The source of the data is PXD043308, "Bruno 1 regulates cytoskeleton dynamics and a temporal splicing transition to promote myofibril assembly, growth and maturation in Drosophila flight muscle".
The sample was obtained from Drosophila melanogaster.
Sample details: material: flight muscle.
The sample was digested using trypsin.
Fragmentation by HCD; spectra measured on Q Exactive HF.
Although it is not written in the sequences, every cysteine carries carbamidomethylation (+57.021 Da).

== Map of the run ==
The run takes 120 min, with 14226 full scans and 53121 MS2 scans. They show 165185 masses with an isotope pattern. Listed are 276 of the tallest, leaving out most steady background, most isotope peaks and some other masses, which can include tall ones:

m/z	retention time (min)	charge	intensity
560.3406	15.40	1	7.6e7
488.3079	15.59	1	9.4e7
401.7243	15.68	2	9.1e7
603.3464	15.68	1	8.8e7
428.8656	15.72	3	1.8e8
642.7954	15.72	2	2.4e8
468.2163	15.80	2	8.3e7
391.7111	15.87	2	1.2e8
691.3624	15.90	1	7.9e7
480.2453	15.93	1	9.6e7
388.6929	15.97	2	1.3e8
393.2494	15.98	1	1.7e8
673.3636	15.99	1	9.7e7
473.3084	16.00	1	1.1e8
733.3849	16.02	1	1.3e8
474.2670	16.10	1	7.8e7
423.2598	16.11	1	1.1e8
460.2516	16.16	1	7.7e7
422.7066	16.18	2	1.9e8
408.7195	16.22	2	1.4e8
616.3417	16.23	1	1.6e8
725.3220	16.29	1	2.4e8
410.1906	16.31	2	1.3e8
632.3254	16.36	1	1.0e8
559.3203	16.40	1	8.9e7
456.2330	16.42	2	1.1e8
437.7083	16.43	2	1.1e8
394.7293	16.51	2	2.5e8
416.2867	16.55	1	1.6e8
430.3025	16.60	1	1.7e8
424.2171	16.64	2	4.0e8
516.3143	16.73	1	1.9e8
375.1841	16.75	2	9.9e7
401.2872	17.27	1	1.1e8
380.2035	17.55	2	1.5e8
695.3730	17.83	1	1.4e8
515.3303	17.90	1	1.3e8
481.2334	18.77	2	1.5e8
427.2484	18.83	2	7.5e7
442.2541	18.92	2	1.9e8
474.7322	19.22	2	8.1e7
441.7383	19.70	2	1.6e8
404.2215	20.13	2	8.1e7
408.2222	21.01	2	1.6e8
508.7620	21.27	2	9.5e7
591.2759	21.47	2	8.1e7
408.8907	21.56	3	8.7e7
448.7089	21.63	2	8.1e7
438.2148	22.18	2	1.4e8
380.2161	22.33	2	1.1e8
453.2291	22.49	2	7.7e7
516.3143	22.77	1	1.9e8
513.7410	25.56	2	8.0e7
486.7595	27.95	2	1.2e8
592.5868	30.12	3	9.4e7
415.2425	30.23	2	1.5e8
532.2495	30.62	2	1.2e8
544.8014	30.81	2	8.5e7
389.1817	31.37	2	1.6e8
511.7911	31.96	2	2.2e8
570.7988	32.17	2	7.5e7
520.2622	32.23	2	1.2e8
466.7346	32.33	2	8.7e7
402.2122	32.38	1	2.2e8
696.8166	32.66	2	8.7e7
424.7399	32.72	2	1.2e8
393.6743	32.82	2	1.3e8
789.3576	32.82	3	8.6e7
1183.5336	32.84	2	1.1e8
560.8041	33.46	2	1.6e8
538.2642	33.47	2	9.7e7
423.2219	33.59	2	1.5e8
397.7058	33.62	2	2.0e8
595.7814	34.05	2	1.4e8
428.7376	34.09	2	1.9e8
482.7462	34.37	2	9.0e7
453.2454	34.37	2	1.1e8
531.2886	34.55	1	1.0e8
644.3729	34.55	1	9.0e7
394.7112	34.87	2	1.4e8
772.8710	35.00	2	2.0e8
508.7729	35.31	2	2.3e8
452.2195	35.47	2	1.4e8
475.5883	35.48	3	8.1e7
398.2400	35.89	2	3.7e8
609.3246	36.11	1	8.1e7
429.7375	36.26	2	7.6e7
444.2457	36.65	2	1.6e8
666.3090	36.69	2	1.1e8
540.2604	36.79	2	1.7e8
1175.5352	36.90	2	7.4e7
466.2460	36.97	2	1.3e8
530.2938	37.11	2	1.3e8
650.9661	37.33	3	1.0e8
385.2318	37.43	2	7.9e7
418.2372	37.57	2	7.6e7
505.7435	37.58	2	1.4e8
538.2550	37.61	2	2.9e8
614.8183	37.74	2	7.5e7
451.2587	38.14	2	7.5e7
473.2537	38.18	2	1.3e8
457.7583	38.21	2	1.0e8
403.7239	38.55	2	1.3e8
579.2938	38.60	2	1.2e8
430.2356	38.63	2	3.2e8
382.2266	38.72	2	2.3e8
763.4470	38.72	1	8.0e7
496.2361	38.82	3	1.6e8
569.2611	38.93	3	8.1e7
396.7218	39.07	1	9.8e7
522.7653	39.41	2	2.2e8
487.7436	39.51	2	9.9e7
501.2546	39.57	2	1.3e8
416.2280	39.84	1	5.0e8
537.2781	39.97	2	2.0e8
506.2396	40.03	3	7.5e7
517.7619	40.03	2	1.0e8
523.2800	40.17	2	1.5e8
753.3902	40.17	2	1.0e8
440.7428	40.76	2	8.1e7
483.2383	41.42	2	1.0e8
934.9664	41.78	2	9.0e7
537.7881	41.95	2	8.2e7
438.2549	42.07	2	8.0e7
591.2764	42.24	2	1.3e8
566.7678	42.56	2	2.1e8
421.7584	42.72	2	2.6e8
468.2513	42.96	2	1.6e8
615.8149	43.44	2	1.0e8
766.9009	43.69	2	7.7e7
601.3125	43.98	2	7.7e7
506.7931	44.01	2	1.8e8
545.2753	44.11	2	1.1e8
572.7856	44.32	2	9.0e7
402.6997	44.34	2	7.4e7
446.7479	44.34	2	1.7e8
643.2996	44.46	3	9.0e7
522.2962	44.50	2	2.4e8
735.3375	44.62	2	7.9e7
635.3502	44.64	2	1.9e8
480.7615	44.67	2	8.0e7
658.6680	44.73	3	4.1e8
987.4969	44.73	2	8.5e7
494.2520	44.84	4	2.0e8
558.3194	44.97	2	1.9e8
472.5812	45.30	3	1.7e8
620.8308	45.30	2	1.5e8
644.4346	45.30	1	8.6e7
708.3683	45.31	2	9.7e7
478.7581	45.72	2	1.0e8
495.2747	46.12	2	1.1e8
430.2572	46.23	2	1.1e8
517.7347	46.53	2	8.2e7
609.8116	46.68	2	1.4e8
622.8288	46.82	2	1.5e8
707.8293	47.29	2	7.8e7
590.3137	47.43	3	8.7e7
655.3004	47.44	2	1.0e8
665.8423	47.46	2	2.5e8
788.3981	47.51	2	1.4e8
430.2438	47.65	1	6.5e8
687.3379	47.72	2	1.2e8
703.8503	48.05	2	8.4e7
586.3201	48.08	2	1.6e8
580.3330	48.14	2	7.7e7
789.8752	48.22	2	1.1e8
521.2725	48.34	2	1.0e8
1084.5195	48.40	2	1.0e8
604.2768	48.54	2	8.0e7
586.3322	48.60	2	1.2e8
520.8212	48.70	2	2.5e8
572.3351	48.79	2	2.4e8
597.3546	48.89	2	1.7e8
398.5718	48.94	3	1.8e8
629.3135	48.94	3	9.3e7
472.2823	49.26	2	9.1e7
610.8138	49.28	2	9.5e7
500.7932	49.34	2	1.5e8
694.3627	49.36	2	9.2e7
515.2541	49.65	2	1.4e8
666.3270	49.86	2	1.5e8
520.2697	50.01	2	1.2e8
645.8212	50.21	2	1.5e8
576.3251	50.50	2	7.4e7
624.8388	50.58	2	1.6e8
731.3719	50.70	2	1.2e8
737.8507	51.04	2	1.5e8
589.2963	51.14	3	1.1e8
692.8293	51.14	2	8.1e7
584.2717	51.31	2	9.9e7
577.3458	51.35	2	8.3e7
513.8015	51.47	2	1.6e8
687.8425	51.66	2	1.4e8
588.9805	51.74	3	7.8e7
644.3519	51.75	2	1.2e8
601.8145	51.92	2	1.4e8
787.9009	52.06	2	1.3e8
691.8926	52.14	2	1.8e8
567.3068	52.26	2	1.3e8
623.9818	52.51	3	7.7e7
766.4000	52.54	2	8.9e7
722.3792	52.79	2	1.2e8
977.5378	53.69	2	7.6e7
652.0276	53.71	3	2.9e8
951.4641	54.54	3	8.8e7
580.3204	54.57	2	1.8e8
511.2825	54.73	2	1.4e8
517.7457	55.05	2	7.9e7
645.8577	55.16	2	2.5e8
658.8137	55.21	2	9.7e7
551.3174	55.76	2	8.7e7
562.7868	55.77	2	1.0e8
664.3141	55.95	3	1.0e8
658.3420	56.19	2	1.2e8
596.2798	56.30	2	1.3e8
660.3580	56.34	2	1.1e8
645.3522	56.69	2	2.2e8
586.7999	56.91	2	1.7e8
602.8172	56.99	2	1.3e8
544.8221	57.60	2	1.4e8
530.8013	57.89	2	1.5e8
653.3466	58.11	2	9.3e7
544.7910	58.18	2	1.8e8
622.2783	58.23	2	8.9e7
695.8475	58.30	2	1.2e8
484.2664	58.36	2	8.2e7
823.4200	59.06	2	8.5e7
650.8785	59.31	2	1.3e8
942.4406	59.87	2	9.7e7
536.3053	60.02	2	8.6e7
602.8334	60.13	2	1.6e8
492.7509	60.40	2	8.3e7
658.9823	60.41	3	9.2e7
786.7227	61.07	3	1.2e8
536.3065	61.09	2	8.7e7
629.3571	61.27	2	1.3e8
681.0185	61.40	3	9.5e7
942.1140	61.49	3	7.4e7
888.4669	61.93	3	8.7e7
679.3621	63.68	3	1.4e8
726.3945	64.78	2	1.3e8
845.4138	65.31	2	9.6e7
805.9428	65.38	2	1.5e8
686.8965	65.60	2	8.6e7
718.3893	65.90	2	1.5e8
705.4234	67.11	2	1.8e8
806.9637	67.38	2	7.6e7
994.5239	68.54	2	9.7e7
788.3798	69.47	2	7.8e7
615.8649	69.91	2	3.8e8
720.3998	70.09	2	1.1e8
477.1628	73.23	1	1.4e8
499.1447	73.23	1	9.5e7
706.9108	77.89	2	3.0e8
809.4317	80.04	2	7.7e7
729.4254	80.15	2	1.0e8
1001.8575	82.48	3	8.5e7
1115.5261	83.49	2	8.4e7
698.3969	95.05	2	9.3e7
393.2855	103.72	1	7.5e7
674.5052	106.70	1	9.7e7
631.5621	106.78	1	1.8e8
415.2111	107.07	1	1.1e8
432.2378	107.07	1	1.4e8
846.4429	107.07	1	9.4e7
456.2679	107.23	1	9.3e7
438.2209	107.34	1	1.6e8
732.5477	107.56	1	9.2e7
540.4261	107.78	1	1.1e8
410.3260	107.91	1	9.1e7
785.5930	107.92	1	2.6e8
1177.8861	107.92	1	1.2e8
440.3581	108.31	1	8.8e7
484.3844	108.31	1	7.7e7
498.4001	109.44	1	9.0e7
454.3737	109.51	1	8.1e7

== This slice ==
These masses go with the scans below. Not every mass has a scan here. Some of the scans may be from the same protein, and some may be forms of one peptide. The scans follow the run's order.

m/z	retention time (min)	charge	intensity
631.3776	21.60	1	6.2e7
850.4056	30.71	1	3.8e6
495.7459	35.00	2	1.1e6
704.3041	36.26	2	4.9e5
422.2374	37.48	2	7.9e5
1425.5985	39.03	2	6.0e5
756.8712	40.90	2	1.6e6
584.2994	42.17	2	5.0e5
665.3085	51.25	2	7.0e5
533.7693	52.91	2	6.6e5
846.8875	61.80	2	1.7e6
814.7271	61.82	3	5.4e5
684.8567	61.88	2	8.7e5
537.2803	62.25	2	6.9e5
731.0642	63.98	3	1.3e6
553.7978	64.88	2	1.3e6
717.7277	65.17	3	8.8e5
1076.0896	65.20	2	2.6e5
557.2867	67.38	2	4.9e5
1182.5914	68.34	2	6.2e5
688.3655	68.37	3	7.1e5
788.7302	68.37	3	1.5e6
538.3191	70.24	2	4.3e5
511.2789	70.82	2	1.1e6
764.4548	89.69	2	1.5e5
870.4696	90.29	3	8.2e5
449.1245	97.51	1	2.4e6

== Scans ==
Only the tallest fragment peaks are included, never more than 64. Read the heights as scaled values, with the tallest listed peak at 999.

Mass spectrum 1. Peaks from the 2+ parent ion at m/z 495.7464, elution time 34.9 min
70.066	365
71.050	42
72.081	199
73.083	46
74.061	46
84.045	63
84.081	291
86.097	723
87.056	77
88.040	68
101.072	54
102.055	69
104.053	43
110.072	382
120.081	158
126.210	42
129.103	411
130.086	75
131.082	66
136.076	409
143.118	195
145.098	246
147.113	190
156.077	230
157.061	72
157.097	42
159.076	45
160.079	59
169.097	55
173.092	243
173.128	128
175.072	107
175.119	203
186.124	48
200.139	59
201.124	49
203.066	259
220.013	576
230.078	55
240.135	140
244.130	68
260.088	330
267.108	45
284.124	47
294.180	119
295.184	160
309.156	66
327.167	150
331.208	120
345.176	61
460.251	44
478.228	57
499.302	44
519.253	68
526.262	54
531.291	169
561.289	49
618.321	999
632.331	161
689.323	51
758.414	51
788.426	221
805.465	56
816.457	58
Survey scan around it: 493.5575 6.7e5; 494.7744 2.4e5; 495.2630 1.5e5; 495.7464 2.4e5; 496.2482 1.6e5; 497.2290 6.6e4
Proposed peptides: {"SDGISAEGVR": "confident"}
Source protein: Glycine N-methyltransferase (Gnmt, Q9VG42)
Labelled peaks: 72.081 = immonium V, 84.045 = immonium E-H2O, 86.097 = immonium L/I, 88.040 = immonium D, 102.055 = immonium E, 175.072 = a_2, 175.119 = y_1, 203.066 = b_2, 260.088 = b_3, 331.208 = y_3, 460.251 = y_4, 531.291 = y_5, 618.321 = y_6, 788.426 = y_8

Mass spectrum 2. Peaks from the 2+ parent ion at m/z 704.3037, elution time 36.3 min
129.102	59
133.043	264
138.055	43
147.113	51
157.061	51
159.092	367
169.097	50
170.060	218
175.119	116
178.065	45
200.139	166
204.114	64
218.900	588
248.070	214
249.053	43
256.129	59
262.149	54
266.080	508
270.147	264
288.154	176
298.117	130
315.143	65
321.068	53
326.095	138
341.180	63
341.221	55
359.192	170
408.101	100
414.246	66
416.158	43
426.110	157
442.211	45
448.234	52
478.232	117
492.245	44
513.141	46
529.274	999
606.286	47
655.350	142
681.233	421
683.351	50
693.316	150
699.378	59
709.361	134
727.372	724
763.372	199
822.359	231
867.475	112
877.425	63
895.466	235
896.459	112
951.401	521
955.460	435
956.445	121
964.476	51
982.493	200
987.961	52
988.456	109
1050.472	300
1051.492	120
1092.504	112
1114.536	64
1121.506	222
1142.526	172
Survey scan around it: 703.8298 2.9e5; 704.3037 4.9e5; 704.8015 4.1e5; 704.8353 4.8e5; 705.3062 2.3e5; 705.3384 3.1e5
Proposed peptides: {"RSGLDPTPASCCS": "confident"}
Source protein: Thioredoxin reductase 1, mitochondrial (Trxr1, P91938)
Labelled peaks: 133.043 = immonium C(cam), 248.070 = y_2-H2O, 256.129 = internal PAS, 266.080 = y_2, 270.147 = internal TPA, 408.101 = y_3-H2O, 414.246 = b_4, 416.158 = internal PASC, 426.110 = y_3, 448.234 = b_9²⁺, 513.141 = y_4, 529.274 = b_5, 681.233 = y_6, 699.378 = a_7, 709.361 = b_7-H2O, 727.372 = b_7, 895.466 = b_9, 964.476 = b_10-H2O, 982.493 = b_10, 1114.536 = a_11, 1142.526 = b_11
Probable second peptide in the scan: SSLAVEESNTESR (2+, m/z 704.83): 175.119 = y_1, 262.149 = y_2, 288.154 = b_3, 359.192 = b_4, 606.286 = y_5, 693.316 = y_6, 822.359 = y_7, 951.401 = y_8, 1050.472 = y_9, 1121.506 = y_10

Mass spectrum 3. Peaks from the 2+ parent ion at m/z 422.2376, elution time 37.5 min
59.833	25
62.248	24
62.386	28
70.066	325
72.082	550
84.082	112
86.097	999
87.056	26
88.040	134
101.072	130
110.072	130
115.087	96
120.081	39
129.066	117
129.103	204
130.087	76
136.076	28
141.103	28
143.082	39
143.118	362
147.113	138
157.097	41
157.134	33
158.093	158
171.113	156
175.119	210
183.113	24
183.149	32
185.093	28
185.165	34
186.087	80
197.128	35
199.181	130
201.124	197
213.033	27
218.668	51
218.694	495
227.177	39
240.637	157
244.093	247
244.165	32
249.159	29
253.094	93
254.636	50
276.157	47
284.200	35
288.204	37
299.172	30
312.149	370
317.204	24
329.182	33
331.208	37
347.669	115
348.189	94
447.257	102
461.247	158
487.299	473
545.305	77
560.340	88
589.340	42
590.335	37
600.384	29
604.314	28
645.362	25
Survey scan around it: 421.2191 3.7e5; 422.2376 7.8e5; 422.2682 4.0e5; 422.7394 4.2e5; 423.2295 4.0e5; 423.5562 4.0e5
Proposed peptides: {"GADIGVVGR": "probable"}
Source protein: Uridine 5'-monophosphate synthase (r-l, Q01637)
Labelled peaks: 72.082 = immonium V, 86.097 = immonium L/I, 88.040 = immonium D, 101.072 = a_2, 129.066 = b_2, 158.093 = y_1-NH3, 175.119 = y_1, 244.093 = b_3, 331.208 = y_3, 487.299 = y_5, 600.384 = y_6

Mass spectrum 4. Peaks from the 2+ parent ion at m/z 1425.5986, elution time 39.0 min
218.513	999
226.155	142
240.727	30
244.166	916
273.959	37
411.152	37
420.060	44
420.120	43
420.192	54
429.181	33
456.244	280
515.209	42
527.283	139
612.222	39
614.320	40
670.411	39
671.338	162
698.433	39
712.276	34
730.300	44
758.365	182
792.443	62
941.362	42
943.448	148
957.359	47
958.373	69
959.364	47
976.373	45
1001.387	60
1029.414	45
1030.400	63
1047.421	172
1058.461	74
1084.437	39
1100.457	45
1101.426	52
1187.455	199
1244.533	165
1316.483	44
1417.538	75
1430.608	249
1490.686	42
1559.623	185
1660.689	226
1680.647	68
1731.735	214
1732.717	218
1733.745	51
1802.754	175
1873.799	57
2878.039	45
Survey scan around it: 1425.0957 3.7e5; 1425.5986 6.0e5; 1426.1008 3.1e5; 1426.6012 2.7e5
Proposed peptides: {"AETSTEENNAAATEGEGEDNASGSAPDPK selected as M+1": "confident"}
Source protein: Small ribosomal subunit protein mS40 (mRpS18B, Q9VIN9)
Labelled peaks: 226.155 = y_2-H2O, 244.166 = y_2, 456.244 = y_4, 527.283 = y_5, 614.320 = y_6, 671.338 = y_7, 730.300 = b_7-H2O, 758.365 = y_8, 943.448 = y_10, 958.373 = b_9-H2O, 959.364 = b_9-NH3, 976.373 = b_9, 1029.414 = b_10-H2O, 1030.400 = b_10-NH3, 1047.421 = b_10, 1058.461 = y_11, 1100.457 = b_11-H2O, 1101.426 = b_11-NH3, 1244.533 = y_13, 1430.608 = y_15, 1559.623 = y_16, 1660.689 = y_17, 1731.735 = y_18, 1802.754 = y_19, 1873.799 = y_20

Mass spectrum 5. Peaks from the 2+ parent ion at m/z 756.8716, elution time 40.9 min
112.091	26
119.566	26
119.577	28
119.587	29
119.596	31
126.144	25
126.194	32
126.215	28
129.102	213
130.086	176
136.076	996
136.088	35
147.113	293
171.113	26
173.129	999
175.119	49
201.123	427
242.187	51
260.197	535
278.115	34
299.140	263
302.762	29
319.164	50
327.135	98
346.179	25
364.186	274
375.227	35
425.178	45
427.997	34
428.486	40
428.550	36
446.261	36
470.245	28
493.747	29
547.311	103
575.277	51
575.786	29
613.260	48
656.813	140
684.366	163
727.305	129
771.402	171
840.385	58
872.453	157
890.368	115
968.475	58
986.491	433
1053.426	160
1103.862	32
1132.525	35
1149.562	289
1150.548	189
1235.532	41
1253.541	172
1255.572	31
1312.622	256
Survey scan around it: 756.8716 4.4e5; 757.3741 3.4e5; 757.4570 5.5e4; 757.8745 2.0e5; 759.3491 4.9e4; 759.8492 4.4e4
Proposed peptides: {"SIYYNTSHTADIK": "confident"}
Source protein: Glycine N-methyltransferase (Gnmt, Q9VG42)
Labelled peaks: 129.102 = y_1-H2O, 130.086 = y_1-NH3, 136.076 = immonium Y, 147.113 = y_1, 173.129 = a_2, 201.123 = b_2, 242.187 = y_2-H2O, 260.197 = y_2, 278.115 = internal YN, 299.140 = internal YY-CO, 327.135 = internal YY, 346.179 = b_3-H2O, 364.186 = b_3, 375.227 = y_3, 425.178 = internal HTAD, 446.261 = y_4, 493.747 = y_9²⁺, 547.311 = y_5, 575.277 = y_10²⁺, 656.813 = y_11²⁺, 684.366 = y_6, 771.402 = y_7, 872.453 = y_8, 968.475 = y_9-H2O, 986.491 = y_9, 1132.525 = y_10-NH3, 1149.562 = y_10, 1235.532 = b_11-H2O, 1253.541 = b_11, 1312.622 = y_11

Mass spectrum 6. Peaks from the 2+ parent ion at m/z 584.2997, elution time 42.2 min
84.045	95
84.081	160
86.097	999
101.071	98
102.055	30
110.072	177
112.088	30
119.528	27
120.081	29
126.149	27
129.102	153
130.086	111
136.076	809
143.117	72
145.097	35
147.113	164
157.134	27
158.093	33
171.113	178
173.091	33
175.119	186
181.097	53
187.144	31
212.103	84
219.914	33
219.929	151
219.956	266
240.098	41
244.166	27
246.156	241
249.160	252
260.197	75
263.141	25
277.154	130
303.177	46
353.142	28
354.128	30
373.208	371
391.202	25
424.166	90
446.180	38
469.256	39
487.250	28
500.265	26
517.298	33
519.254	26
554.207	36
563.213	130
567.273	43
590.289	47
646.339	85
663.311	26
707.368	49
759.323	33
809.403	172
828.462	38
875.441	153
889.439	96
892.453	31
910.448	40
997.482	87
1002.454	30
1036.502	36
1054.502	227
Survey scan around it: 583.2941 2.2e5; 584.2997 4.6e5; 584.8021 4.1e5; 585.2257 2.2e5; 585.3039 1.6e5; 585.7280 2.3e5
Proposed peptides: {"IGSTYEQELK": "confident"}
Source protein: UDP-N-acetylglucosamine diphosphorylase (mmy, Q8IGT8)
Labelled peaks: 84.045 = immonium E-H2O, 84.081 = immonium K-NH3, 86.097 = immonium L/I, 101.071 = immonium Q, 102.055 = immonium E, 129.102 = y_1-H2O, 130.086 = y_1-NH3, 136.076 = immonium Y, 143.117 = a_2, 147.113 = y_1, 171.113 = b_2, 260.197 = y_2, 517.298 = y_4, 646.339 = y_5, 809.403 = y_6, 910.448 = y_7, 997.482 = y_8, 1036.502 = y_9-H2O, 1054.502 = y_9

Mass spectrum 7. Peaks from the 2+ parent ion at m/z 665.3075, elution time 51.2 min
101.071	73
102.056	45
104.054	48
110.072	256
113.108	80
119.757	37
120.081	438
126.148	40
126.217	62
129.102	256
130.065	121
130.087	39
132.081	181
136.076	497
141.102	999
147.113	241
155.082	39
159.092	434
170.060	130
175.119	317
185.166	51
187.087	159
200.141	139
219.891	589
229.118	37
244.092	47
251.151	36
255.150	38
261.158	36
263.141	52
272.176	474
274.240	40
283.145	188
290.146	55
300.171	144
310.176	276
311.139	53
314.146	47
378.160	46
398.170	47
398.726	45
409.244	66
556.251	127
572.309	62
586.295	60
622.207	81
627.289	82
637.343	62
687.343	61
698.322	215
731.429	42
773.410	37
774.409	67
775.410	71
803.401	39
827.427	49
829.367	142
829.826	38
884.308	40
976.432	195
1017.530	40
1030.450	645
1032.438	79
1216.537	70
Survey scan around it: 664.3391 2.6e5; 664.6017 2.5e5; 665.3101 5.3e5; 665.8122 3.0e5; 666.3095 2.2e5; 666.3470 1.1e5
Proposed peptides: {"IWGGNDDYVYK": "confident"}
Source protein: AT29938p (CG32407, Q8T8U3)
Labelled peaks: 129.102 = y_1-H2O, 130.087 = y_1-NH3, 136.076 = immonium Y, 147.113 = y_1, 159.092 = immonium W, 272.176 = a_2, 300.171 = b_2, 310.176 = y_2, 409.244 = y_3, 572.309 = y_4, 687.343 = y_5, 1030.450 = y_9, 1216.537 = y_10

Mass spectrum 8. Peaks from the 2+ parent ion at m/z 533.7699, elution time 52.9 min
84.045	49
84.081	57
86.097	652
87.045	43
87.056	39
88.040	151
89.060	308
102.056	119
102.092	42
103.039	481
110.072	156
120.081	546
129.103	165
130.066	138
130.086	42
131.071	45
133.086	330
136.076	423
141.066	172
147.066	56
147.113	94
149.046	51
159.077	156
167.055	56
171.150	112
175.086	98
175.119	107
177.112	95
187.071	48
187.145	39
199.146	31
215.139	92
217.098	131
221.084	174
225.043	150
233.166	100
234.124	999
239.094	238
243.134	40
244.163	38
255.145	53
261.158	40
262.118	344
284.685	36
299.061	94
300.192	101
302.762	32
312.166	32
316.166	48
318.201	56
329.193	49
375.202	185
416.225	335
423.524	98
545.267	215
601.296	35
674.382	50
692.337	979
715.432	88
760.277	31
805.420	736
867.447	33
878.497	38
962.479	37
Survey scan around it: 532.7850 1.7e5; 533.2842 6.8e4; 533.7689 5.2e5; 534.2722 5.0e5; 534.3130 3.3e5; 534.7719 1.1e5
Proposed peptides: {"NFIFESGPR": "confident"}
Source protein: Protoporphyrinogen oxidase (Ppox, Q9VC52)
Labelled peaks: 84.045 = immonium E-H2O, 86.097 = immonium L/I, 87.056 = a_1, 102.056 = immonium E, 120.081 = immonium F, 175.119 = y_1, 233.166 = internal FI-CO, 234.124 = a_2, 255.145 = y_2-NH3, 261.158 = internal FI, 262.118 = b_2, 312.166 = y_3-NH3, 329.193 = y_3, 375.202 = b_3, 416.225 = y_4, 545.267 = y_5, 692.337 = y_6, 805.420 = y_7

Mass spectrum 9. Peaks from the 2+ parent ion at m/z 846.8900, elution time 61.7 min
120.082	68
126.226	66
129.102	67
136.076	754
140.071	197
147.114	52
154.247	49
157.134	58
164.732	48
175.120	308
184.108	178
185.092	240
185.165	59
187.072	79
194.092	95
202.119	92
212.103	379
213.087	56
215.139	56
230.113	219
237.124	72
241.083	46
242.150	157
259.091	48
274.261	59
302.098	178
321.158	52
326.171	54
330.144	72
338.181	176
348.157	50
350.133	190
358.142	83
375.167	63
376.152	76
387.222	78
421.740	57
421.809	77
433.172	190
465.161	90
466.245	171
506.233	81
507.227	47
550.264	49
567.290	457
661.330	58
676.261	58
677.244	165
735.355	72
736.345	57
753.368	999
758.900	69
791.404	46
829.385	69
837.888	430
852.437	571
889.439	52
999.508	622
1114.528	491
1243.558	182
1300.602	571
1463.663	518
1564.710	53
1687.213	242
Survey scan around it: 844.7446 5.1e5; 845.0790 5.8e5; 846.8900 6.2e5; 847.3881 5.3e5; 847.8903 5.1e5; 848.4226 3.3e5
Proposed peptides: {"QTYGEDFVWTQYR": "confident"}
Source protein: Small ribosomal subunit protein mS40 (mRpS18B, Q9VIN9)
Labelled peaks: 120.082 = immonium F, 136.076 = immonium Y, 175.120 = y_1, 187.072 = internal GE, 202.119 = a_2, 212.103 = b_2-H2O, 213.087 = b_2-NH3, 230.113 = b_2, 302.098 = internal GED, 321.158 = y_2-NH3, 338.181 = y_2, 350.133 = internal YGE, 375.167 = b_3-H2O, 376.152 = b_3-NH3, 433.172 = b_4-NH3, 465.161 = internal YGED, 466.245 = y_3, 550.264 = y_4-NH3, 567.290 = y_4, 676.261 = b_6-H2O, 677.244 = b_6-NH3, 735.355 = y_5-H2O, 736.345 = y_5-NH3, 753.368 = y_5, 837.888 = precursor-H2O²⁺, 852.437 = y_6, 999.508 = y_7, 1114.528 = y_8, 1243.558 = y_9, 1300.602 = y_10, 1463.663 = y_11, 1564.710 = y_12

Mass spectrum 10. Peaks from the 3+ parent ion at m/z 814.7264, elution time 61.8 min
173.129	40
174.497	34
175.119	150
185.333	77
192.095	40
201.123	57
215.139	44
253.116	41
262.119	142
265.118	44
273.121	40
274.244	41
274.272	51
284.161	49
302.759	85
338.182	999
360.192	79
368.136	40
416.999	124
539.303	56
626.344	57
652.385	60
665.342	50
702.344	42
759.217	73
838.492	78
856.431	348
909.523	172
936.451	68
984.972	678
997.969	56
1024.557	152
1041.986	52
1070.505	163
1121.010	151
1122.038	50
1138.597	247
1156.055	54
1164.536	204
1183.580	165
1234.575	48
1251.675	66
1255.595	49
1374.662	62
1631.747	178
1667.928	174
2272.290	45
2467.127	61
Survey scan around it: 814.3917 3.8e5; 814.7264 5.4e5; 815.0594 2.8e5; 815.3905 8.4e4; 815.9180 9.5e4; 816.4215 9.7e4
Proposed peptides: {"ISTGNPCPICRDEYLVLDYR selected as M+1": "probable"}
Source protein: Small ribosomal subunit protein mS40 (mRpS18B, Q9VIN9)
Labelled peaks: 173.129 = a_2, 175.119 = y_1, 201.123 = b_2, 273.121 = internal TGN, 284.161 = b_3-H2O, 338.182 = y_2, 856.431 = y_13²⁺, 936.451 = y_14²⁺, 984.972 = y_15²⁺, 1041.986 = y_16²⁺, 1070.505 = y_17²⁺, 1121.010 = y_18²⁺, 1164.536 = y_19²⁺

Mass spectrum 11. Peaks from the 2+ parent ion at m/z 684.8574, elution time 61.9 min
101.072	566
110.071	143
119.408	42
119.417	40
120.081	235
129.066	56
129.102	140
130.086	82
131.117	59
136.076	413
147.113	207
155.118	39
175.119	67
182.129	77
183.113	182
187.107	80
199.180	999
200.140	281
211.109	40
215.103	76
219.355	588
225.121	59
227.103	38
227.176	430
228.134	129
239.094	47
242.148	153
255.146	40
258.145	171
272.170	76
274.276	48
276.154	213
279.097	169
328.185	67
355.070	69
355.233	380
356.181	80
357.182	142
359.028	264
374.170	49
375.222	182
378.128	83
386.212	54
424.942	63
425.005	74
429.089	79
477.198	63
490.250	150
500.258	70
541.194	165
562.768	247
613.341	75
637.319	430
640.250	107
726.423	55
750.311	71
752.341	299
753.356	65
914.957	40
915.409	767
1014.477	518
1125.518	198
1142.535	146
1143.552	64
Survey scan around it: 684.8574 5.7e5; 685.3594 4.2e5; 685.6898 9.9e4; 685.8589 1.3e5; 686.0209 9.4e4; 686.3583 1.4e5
Proposed peptides: {"LLQVYDFDVEK": "confident"}
Source protein: AT29938p (CG32407, Q8T8U3)
Labelled peaks: 101.072 = immonium Q, 120.081 = immonium F, 129.102 = y_1-H2O, 130.086 = y_1-NH3, 136.076 = immonium Y, 147.113 = y_1, 187.107 = internal DV-CO, 199.180 = a_2, 200.140 = internal QV-CO, 215.103 = internal DV, 227.176 = b_2, 228.134 = internal QV, 242.148 = internal LQ, 258.145 = y_2-H2O, 276.154 = y_2, 279.097 = internal YD, 355.233 = b_3, 375.222 = y_3, 378.128 = internal DFD, 477.198 = internal DFDV, 490.250 = y_4, 541.194 = internal YDFD, 562.768 = y_9-H2O²⁺, 637.319 = y_5, 752.341 = y_6, 915.409 = y_7, 1014.477 = y_8, 1125.518 = y_9-NH3, 1142.535 = y_9

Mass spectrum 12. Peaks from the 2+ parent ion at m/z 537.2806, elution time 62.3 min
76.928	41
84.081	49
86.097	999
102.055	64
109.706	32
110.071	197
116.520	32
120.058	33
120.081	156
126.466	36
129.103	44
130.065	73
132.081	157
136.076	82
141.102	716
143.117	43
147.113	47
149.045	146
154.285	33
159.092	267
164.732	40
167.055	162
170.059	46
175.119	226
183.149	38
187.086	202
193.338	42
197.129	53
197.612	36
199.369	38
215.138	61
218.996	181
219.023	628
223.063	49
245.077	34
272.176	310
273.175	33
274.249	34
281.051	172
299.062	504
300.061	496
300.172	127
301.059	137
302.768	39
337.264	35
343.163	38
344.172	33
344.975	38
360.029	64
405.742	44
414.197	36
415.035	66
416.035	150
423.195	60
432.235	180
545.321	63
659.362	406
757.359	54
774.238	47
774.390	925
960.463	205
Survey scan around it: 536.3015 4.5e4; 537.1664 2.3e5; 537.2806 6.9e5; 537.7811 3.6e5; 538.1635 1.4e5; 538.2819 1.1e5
Proposed peptides: {"LWDNLAWR": "confident"}
Source protein: AT29938p (CG32407, Q8T8U3)
Labelled peaks: 86.097 = immonium L/I, 159.092 = immonium W, 175.119 = y_1, 272.176 = a_2, 300.172 = b_2, 343.163 = internal DNL, 344.172 = y_2-NH3, 414.197 = internal DNLA, 432.235 = y_3, 545.321 = y_4, 659.362 = y_5, 757.359 = y_6-NH3, 774.390 = y_6, 960.463 = y_7

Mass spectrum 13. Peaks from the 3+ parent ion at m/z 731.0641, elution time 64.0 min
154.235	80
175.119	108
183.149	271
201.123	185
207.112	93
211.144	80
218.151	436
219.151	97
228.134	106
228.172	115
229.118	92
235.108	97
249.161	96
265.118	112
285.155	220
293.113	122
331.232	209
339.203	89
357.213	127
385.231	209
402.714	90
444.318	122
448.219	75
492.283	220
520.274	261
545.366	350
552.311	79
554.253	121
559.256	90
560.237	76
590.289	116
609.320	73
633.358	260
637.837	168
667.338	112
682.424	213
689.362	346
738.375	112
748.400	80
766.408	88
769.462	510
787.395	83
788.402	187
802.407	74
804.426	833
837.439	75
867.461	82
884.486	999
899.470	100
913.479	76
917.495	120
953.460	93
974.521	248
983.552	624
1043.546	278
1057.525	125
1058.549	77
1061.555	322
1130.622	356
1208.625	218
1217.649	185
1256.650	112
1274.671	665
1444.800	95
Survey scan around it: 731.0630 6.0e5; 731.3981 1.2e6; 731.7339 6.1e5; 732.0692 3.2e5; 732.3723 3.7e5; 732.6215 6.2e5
Proposed peptides: {"KVEYINGLGSFVDSHTLLAK": "confident"}
Source protein: Thioredoxin reductase 1, mitochondrial (Trxr1, P91938)
Labelled peaks: 201.123 = y_2-NH3, 207.112 = internal SF-CO, 211.144 = b_2-NH3, 218.151 = y_2, 228.134 = internal IN, 228.172 = b_2, 229.118 = internal VE, 235.108 = internal SF, 265.118 = internal EY-CO, 285.155 = internal ING, 293.113 = internal EY, 331.232 = y_3, 339.203 = b_3-H2O, 357.213 = b_3, 385.231 = y_7²⁺, 402.714 = b_7²⁺, 444.318 = y_4, 448.219 = internal YING, 492.283 = y_9²⁺, 520.274 = b_4, 545.366 = y_5, 609.320 = y_11²⁺, 633.358 = b_5, 637.837 = y_12²⁺, 682.424 = y_6, 769.462 = y_7, 787.395 = b_7-NH3, 804.426 = b_7, 867.461 = y_8-NH3, 884.486 = y_8, 917.495 = b_8, 974.521 = b_9, 983.552 = y_9, 1043.546 = b_10-H2O, 1061.555 = b_10, 1130.622 = y_10, 1208.625 = b_11, 1217.649 = y_11, 1256.650 = y_12-H2O, 1274.671 = y_12, 1444.800 = y_14

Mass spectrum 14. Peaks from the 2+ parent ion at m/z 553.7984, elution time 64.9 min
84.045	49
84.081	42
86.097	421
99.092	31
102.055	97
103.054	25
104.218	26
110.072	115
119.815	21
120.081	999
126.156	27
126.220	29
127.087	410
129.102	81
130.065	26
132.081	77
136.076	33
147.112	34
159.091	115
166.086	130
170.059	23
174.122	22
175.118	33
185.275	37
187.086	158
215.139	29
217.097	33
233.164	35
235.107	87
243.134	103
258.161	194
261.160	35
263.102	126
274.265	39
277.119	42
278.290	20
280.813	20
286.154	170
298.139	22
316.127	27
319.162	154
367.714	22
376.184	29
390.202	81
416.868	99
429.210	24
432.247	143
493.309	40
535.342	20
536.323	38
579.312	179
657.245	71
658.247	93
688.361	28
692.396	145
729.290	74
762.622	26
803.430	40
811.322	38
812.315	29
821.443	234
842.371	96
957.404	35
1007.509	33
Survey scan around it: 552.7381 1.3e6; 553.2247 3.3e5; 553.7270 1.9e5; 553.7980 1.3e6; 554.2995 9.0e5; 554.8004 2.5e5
Proposed peptides: {"VWEIFIGDK": "confident"}
Source protein: Glycine N-methyltransferase (Gnmt, Q9VG42)
Labelled peaks: 84.045 = immonium E-H2O, 84.081 = immonium K-NH3, 86.097 = immonium L/I, 102.055 = immonium E, 120.081 = immonium F, 129.102 = y_1-H2O, 147.112 = y_1, 159.091 = immonium W, 215.139 = internal EI-CO, 233.164 = internal IF-CO, 243.134 = internal EI, 258.161 = a_2, 261.160 = internal IF, 286.154 = b_2, 316.127 = internal WE, 319.162 = y_3, 390.202 = internal EIF, 429.210 = internal WEI, 432.247 = y_4, 579.312 = y_5, 692.396 = y_6, 803.430 = y_7-H2O, 821.443 = y_7, 1007.509 = y_8

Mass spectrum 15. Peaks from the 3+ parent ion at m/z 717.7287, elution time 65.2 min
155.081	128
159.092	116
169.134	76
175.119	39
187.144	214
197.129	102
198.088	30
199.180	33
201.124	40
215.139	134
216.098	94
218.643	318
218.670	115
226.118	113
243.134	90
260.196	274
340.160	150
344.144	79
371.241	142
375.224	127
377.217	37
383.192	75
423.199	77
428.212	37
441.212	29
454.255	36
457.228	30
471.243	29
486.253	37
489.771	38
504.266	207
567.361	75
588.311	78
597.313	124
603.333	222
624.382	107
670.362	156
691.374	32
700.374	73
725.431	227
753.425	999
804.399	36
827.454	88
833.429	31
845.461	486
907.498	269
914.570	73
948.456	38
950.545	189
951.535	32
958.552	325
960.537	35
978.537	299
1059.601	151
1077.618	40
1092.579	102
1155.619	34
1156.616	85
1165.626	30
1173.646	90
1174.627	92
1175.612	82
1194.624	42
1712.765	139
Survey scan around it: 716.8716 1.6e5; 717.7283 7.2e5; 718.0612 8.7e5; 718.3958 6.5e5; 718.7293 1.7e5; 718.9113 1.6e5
Proposed peptides: {"TIRPVGEPGANTLELVEDLK": "confident"}
Source protein: Protoporphyrinogen oxidase (Ppox, Q9VC52)
Labelled peaks: 155.081 = internal PG, 187.144 = a_2, 197.129 = b_2-H2O, 198.088 = internal NT-H2O, 215.139 = b_2, 216.098 = internal NT, 226.118 = internal PGA, 243.134 = internal LE, 260.196 = y_2, 340.160 = internal PGAN, 344.144 = internal VED, 371.241 = b_3, 375.224 = y_3, 377.217 = b_7²⁺, 383.192 = internal PVGE, 441.212 = internal PGANT, 454.255 = b_9²⁺, 457.228 = internal LVED, 471.243 = internal ELVE, 486.253 = y_4-H2O, 489.771 = b_10²⁺, 504.266 = y_4, 567.361 = b_5, 588.311 = b_12-H2O²⁺, 597.313 = b_12²⁺, 603.333 = y_5, 624.382 = b_6, 725.431 = a_7, 753.425 = b_7, 827.454 = y_7-H2O, 833.429 = y_16-H2O²⁺, 845.461 = y_7, 907.498 = b_9, 950.545 = a_10, 958.552 = y_8, 960.537 = b_10-H2O, 978.537 = b_10, 1059.601 = y_9, 1092.579 = b_11, 1155.619 = y_10-H2O, 1156.616 = y_10-NH3, 1173.646 = y_10, 1175.612 = b_12-H2O

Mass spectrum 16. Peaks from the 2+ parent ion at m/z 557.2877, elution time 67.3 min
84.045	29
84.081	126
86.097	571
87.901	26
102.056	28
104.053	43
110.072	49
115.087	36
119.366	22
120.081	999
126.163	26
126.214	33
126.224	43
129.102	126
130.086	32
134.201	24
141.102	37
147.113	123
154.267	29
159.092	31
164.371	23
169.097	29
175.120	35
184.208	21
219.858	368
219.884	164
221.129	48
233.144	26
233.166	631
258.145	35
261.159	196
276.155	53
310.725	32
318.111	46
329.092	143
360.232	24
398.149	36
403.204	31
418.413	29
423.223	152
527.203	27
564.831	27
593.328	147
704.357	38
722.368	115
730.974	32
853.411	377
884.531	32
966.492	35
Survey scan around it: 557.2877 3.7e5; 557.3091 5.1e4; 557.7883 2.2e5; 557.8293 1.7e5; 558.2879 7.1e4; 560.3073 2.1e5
Proposed peptides: {"FLMEGLFEK": "confident"}
Source protein: Protoporphyrinogen oxidase (Ppox, Q9VC52)
Labelled peaks: 84.045 = immonium E-H2O, 84.081 = immonium K-NH3, 86.097 = immonium L/I, 102.056 = immonium E, 104.053 = immonium M, 120.081 = immonium F, 129.102 = y_1-H2O, 130.086 = y_1-NH3, 147.113 = y_1, 233.166 = a_2, 258.145 = y_2-H2O, 261.159 = b_2, 276.155 = y_2, 318.111 = internal MEG, 423.223 = y_3, 593.328 = y_5, 704.357 = y_6-H2O, 722.368 = y_6, 853.411 = y_7, 966.492 = y_8

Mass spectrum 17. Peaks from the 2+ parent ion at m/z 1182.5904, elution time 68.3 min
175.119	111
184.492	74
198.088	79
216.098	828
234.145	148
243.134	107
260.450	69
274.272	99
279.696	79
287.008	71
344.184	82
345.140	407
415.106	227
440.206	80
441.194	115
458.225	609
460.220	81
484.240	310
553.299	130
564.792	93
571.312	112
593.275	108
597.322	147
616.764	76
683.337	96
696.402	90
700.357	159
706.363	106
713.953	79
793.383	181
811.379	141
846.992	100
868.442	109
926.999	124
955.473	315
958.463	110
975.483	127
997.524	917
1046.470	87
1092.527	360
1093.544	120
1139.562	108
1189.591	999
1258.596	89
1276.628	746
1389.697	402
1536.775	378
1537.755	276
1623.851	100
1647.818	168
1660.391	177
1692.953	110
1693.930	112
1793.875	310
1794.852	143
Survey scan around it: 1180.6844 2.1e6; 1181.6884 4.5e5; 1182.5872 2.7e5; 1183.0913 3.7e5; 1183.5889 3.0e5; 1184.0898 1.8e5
Proposed peptides: {"NTELLEQFISPHSGDVLSYSK": "confident"}
Source protein: Small ribosomal subunit protein mS40 (mRpS18B, Q9VIN9)
Labelled peaks: 198.088 = b_2-H2O, 216.098 = b_2, 234.145 = y_2, 243.134 = internal EL, 344.184 = internal TEL, 345.140 = b_3, 440.206 = b_4-H2O, 441.194 = b_4-NH3, 458.225 = b_4, 484.240 = y_4, 553.299 = b_5-H2O, 571.312 = b_5, 597.322 = y_5, 683.337 = b_6-NH3, 696.402 = y_6, 700.357 = b_6, 811.379 = b_7-NH3, 868.442 = y_8, 955.473 = y_9, 958.463 = b_8-NH3, 975.483 = b_8, 1092.527 = y_10, 1189.591 = y_11, 1258.596 = y_12-H2O, 1276.628 = y_12, 1389.697 = y_13, 1536.775 = y_14, 1647.818 = y_15-NH3, 1793.875 = y_16

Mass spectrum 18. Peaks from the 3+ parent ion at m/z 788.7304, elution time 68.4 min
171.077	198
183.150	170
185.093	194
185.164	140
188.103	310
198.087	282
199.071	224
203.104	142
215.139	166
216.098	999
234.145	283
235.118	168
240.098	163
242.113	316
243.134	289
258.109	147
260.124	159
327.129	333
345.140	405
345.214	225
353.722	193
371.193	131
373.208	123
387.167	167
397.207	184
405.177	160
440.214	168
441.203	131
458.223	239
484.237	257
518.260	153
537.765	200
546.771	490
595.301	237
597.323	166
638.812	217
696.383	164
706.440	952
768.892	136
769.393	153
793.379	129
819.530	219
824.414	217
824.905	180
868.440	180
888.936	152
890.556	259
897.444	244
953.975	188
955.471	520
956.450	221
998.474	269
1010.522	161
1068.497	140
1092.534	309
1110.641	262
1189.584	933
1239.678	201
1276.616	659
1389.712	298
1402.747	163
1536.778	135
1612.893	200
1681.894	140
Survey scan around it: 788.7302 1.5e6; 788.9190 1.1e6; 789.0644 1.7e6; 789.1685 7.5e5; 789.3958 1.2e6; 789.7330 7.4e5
The same neutral mass as scan 17, at another charge and at about the same time. Recurring here: that scan's y_5, y_8, y_9, y_10, y_11, y_12, y_13 and y_14.
Proposed peptides: {"NTELLEQFISPHSGDVLSYSK": "confident"}
Source protein: Small ribosomal subunit protein mS40 (mRpS18B, Q9VIN9)
Labelled peaks: 185.093 = internal SP, 188.103 = a_2, 198.087 = b_2-H2O, 199.071 = b_2-NH3, 215.139 = internal EL-CO, 216.098 = b_2, 234.145 = y_2, 235.118 = internal PH, 240.098 = internal EQ-H2O, 243.134 = internal EL, 258.109 = internal EQ, 327.129 = b_3-H2O, 345.140 = b_3, 371.193 = internal LEQ, 387.167 = internal EQF-H2O, 397.207 = y_3, 405.177 = internal EQF, 440.214 = b_4-H2O, 441.203 = b_4-NH3, 458.223 = b_4, 484.237 = y_4, 518.260 = internal LEQF, 537.765 = y_10-H2O²⁺, 546.771 = y_10²⁺, 595.301 = y_11²⁺, 597.323 = y_5, 638.812 = y_12²⁺, 696.383 = y_6, 768.892 = y_14²⁺, 769.393 = y_14²⁺ 13C, 824.414 = y_15-NH3²⁺, 868.440 = y_8, 888.936 = y_16-NH3²⁺, 897.444 = y_16²⁺, 953.975 = y_17²⁺, 955.471 = y_9, 1010.522 = y_18²⁺, 1092.534 = y_10, 1189.584 = y_11, 1276.616 = y_12, 1389.712 = y_13, 1536.778 = y_14
Probable second peptide in the scan: TTGIVLDSGDGVSHTVPIYEGYALPHAILR (4+, m/z 788.67): 203.104 = b_2, 260.124 = b_3, 373.208 = b_4, 706.440 = y_6, 890.556 = y_8, 1110.641 = y_10, 1239.678 = y_11, 1402.747 = y_12, 1612.893 = y_14

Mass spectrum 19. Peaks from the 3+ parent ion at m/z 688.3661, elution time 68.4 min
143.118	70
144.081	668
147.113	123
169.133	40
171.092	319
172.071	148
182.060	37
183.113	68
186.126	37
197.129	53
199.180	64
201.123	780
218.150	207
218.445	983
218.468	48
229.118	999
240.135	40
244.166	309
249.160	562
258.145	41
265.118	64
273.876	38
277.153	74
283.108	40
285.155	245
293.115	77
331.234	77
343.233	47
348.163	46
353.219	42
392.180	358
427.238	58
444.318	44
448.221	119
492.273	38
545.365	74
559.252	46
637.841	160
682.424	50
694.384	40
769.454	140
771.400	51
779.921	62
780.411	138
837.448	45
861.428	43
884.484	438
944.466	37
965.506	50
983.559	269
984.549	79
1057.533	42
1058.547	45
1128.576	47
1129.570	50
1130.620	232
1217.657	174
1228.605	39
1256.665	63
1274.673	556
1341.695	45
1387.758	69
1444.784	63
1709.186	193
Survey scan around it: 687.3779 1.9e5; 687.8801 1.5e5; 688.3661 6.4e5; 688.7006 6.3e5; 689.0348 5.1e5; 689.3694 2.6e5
Against scan 13, this peptide measures about 128.09 Da lighter. The peaks in common include that scan's y_7, y_8, y_9, y_10, y_11, y_12, y_12²⁺ and y_14. Moved by the same mass: that scan's b_3 to 229.118 (b_2 here), b_4 to 392.180 (b_3 here).
Proposed peptides: {"VEYINGLGSFVDSHTLLAK": "confident"}
Source protein: Thioredoxin reductase 1, mitochondrial (Trxr1, P91938)
Labelled peaks: 147.113 = y_1, 172.071 = internal NG, 201.123 = a_2, 218.150 = y_2, 229.118 = b_2, 240.135 = internal LGS-H2O, 249.160 = internal YI-CO, 258.145 = internal LGS, 265.118 = internal EY-CO, 277.153 = internal YI, 285.155 = internal ING, 293.115 = internal EY, 331.234 = y_3, 392.180 = b_3, 444.318 = y_4, 448.221 = internal YING, 545.365 = y_5, 637.841 = y_12²⁺, 682.424 = y_6, 694.384 = y_13²⁺, 769.454 = y_7, 771.400 = b_7-H2O, 779.921 = y_15²⁺, 884.484 = y_8, 983.559 = y_9, 1130.620 = y_10, 1217.657 = y_11, 1256.665 = y_12-H2O, 1274.673 = y_12, 1387.758 = y_13, 1444.784 = y_14

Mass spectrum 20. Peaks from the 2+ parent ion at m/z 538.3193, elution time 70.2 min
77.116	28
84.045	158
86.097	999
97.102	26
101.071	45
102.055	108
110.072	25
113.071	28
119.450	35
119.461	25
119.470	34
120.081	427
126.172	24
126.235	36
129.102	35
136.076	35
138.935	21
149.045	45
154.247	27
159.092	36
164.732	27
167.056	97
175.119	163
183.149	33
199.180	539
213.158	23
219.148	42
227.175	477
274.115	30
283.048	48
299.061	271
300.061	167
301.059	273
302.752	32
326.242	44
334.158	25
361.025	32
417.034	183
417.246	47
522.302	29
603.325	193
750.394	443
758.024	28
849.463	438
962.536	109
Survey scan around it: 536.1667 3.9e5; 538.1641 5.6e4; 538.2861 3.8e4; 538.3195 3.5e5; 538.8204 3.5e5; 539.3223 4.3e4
Proposed peptides: {"ILVFWIER": "confident"}
Source protein: AT29938p (CG32407, Q8T8U3)
Labelled peaks: 84.045 = immonium E-H2O, 86.097 = immonium L/I, 102.055 = immonium E, 120.081 = immonium F, 159.092 = immonium W, 175.119 = y_1, 199.180 = a_2, 213.158 = internal LV, 227.175 = b_2, 326.242 = b_3, 334.158 = internal FW, 417.246 = y_3, 603.325 = y_4, 750.394 = y_5, 849.463 = y_6

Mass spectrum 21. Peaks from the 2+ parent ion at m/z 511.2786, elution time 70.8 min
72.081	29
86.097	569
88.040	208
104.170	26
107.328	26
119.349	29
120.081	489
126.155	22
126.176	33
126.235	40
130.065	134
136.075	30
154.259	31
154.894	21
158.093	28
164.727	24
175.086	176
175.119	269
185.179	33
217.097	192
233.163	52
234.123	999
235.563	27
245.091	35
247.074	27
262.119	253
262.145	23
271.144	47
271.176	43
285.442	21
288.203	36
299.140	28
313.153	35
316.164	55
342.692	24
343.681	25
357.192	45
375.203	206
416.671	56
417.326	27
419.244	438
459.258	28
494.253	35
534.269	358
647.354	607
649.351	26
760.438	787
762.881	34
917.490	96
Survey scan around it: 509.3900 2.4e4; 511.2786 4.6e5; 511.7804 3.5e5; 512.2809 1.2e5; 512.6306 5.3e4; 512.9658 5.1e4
Proposed peptides: {"NFLIDMLR": "confident"}
Source protein: Glycine N-methyltransferase (Gnmt, Q9VG42)
Labelled peaks: 86.097 = immonium L/I, 88.040 = immonium D, 120.081 = immonium F, 158.093 = y_1-NH3, 175.119 = y_1, 234.123 = a_2, 245.091 = b_2-NH3, 247.074 = internal DM, 262.119 = b_2, 271.176 = y_2-NH3, 288.203 = y_2, 357.192 = b_3-H2O, 375.203 = b_3, 419.244 = y_3, 534.269 = y_4, 647.354 = y_5, 760.438 = y_6

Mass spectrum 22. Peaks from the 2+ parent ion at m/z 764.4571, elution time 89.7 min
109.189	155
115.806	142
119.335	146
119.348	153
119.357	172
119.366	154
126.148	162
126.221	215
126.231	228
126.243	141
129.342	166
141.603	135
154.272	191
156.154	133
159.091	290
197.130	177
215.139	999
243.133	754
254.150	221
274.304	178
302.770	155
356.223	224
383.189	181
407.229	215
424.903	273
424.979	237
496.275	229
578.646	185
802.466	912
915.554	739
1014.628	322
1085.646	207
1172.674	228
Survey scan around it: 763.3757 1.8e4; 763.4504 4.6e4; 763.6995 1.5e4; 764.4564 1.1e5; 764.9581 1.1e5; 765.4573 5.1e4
Proposed peptides: {"EILSAVLGDLSALVK": "probable"}
Source protein: LD47413p (CG6316, Q8SZY9)
Labelled peaks: 215.139 = a_2, 243.133 = b_2, 356.223 = b_3, 496.275 = b_5-H2O, 802.466 = y_8, 915.554 = y_9, 1014.628 = y_10, 1085.646 = y_11, 1172.674 = y_12

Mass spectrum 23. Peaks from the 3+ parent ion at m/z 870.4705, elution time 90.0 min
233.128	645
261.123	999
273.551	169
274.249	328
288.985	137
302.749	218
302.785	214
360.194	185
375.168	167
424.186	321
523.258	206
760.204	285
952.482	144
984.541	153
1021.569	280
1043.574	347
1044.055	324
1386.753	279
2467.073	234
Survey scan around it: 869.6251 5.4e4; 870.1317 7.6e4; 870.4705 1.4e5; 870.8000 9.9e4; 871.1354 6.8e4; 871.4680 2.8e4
Proposed peptides: {"YPYVPNYILVHDLPFLLDAAFK selected as M+1": "possible"}
Source protein: AT29938p (CG32407, Q8T8U3), if the peptide is right
Labelled peaks: 233.128 = a_2, 261.123 = b_2, 360.194 = internal PYV, 375.168 = internal PNY, 424.186 = b_3, 523.258 = b_4, 1021.569 = y_9, 1043.574 = y_18²⁺, 1386.753 = y_12

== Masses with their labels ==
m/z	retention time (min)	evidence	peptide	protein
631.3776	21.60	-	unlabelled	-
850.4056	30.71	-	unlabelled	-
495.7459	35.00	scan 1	SDGISAEGVR	Gnmt
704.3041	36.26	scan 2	RSGLDPTPASCCS	Trxr1
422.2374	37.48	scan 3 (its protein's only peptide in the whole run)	GADIGVVGR	r-l (rests on one peptide)
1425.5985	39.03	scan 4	AETSTEENNAAATEGEGEDNASGSAPDPK selected as M+1	mRpS18B
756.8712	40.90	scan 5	SIYYNTSHTADIK	Gnmt
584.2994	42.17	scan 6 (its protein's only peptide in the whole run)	IGSTYEQELK	mmy (rests on one peptide)
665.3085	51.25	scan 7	IWGGNDDYVYK	AT29938p (Q8T8U3)
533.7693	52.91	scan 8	NFIFESGPR	Ppox
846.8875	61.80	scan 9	QTYGEDFVWTQYR	mRpS18B
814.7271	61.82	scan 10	ISTGNPCPICRDEYLVLDYR selected as M+1	mRpS18B
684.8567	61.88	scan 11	LLQVYDFDVEK	AT29938p (Q8T8U3)
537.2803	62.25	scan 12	LWDNLAWR	AT29938p (Q8T8U3)
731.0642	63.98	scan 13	KVEYINGLGSFVDSHTLLAK	Trxr1
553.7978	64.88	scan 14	VWEIFIGDK	Gnmt
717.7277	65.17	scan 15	TIRPVGEPGANTLELVEDLK	Ppox
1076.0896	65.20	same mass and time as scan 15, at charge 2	TIRPVGEPGANTLELVEDLK	Ppox
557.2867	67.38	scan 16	FLMEGLFEK	Ppox
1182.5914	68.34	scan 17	NTELLEQFISPHSGDVLSYSK	mRpS18B
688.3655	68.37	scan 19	VEYINGLGSFVDSHTLLAK	Trxr1
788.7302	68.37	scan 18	NTELLEQFISPHSGDVLSYSK	mRpS18B
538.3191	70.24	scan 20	ILVFWIER	AT29938p (Q8T8U3)
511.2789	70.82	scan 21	NFLIDMLR	Gnmt
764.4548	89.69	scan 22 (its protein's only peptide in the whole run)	EILSAVLGDLSALVK	LD47413p (Q8SZY9) (rests on one peptide)
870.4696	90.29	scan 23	YPYVPNYILVHDLPFLLDAAFK selected as M+1 (uncertain)	AT29938p (Q8T8U3), if the peptide is right
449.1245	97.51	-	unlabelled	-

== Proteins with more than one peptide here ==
- Scans 1, 5, 14 and 21: 4 peptides of Glycine N-methyltransferase (Gnmt, Q9VG42). These scans cover residues 13-22, 33-41, 50-57 and 196-208 of its 289 residues.
- Scans 2, 13 and 19: 3 peptides of Thioredoxin reductase 1, mitochondrial (Trxr1, P91938). These scans cover residues 227-246 and 584-596 of its 596 residues.
- Scans 4, 9, 10, 17 and 18: 4 peptides of Small ribosomal subunit protein mS40 (mRpS18B, Q9VIN9). These scans cover residues 33-61, 83-95 and 117-157 of its 204 residues.
- Scans 7, 11, 12 and 20: 4 peptides of AT29938p (CG32407, Q8T8U3). These scans cover residues 50-60, 65-72, 127-134 and 229-239 of its 241 residues. Scan 23 may belong here too.
- Scans 8, 15 and 16: 3 peptides of Protoporphyrinogen oxidase (Ppox, Q9VC52). These scans cover residues 49-77 and 180-188 of its 475 residues.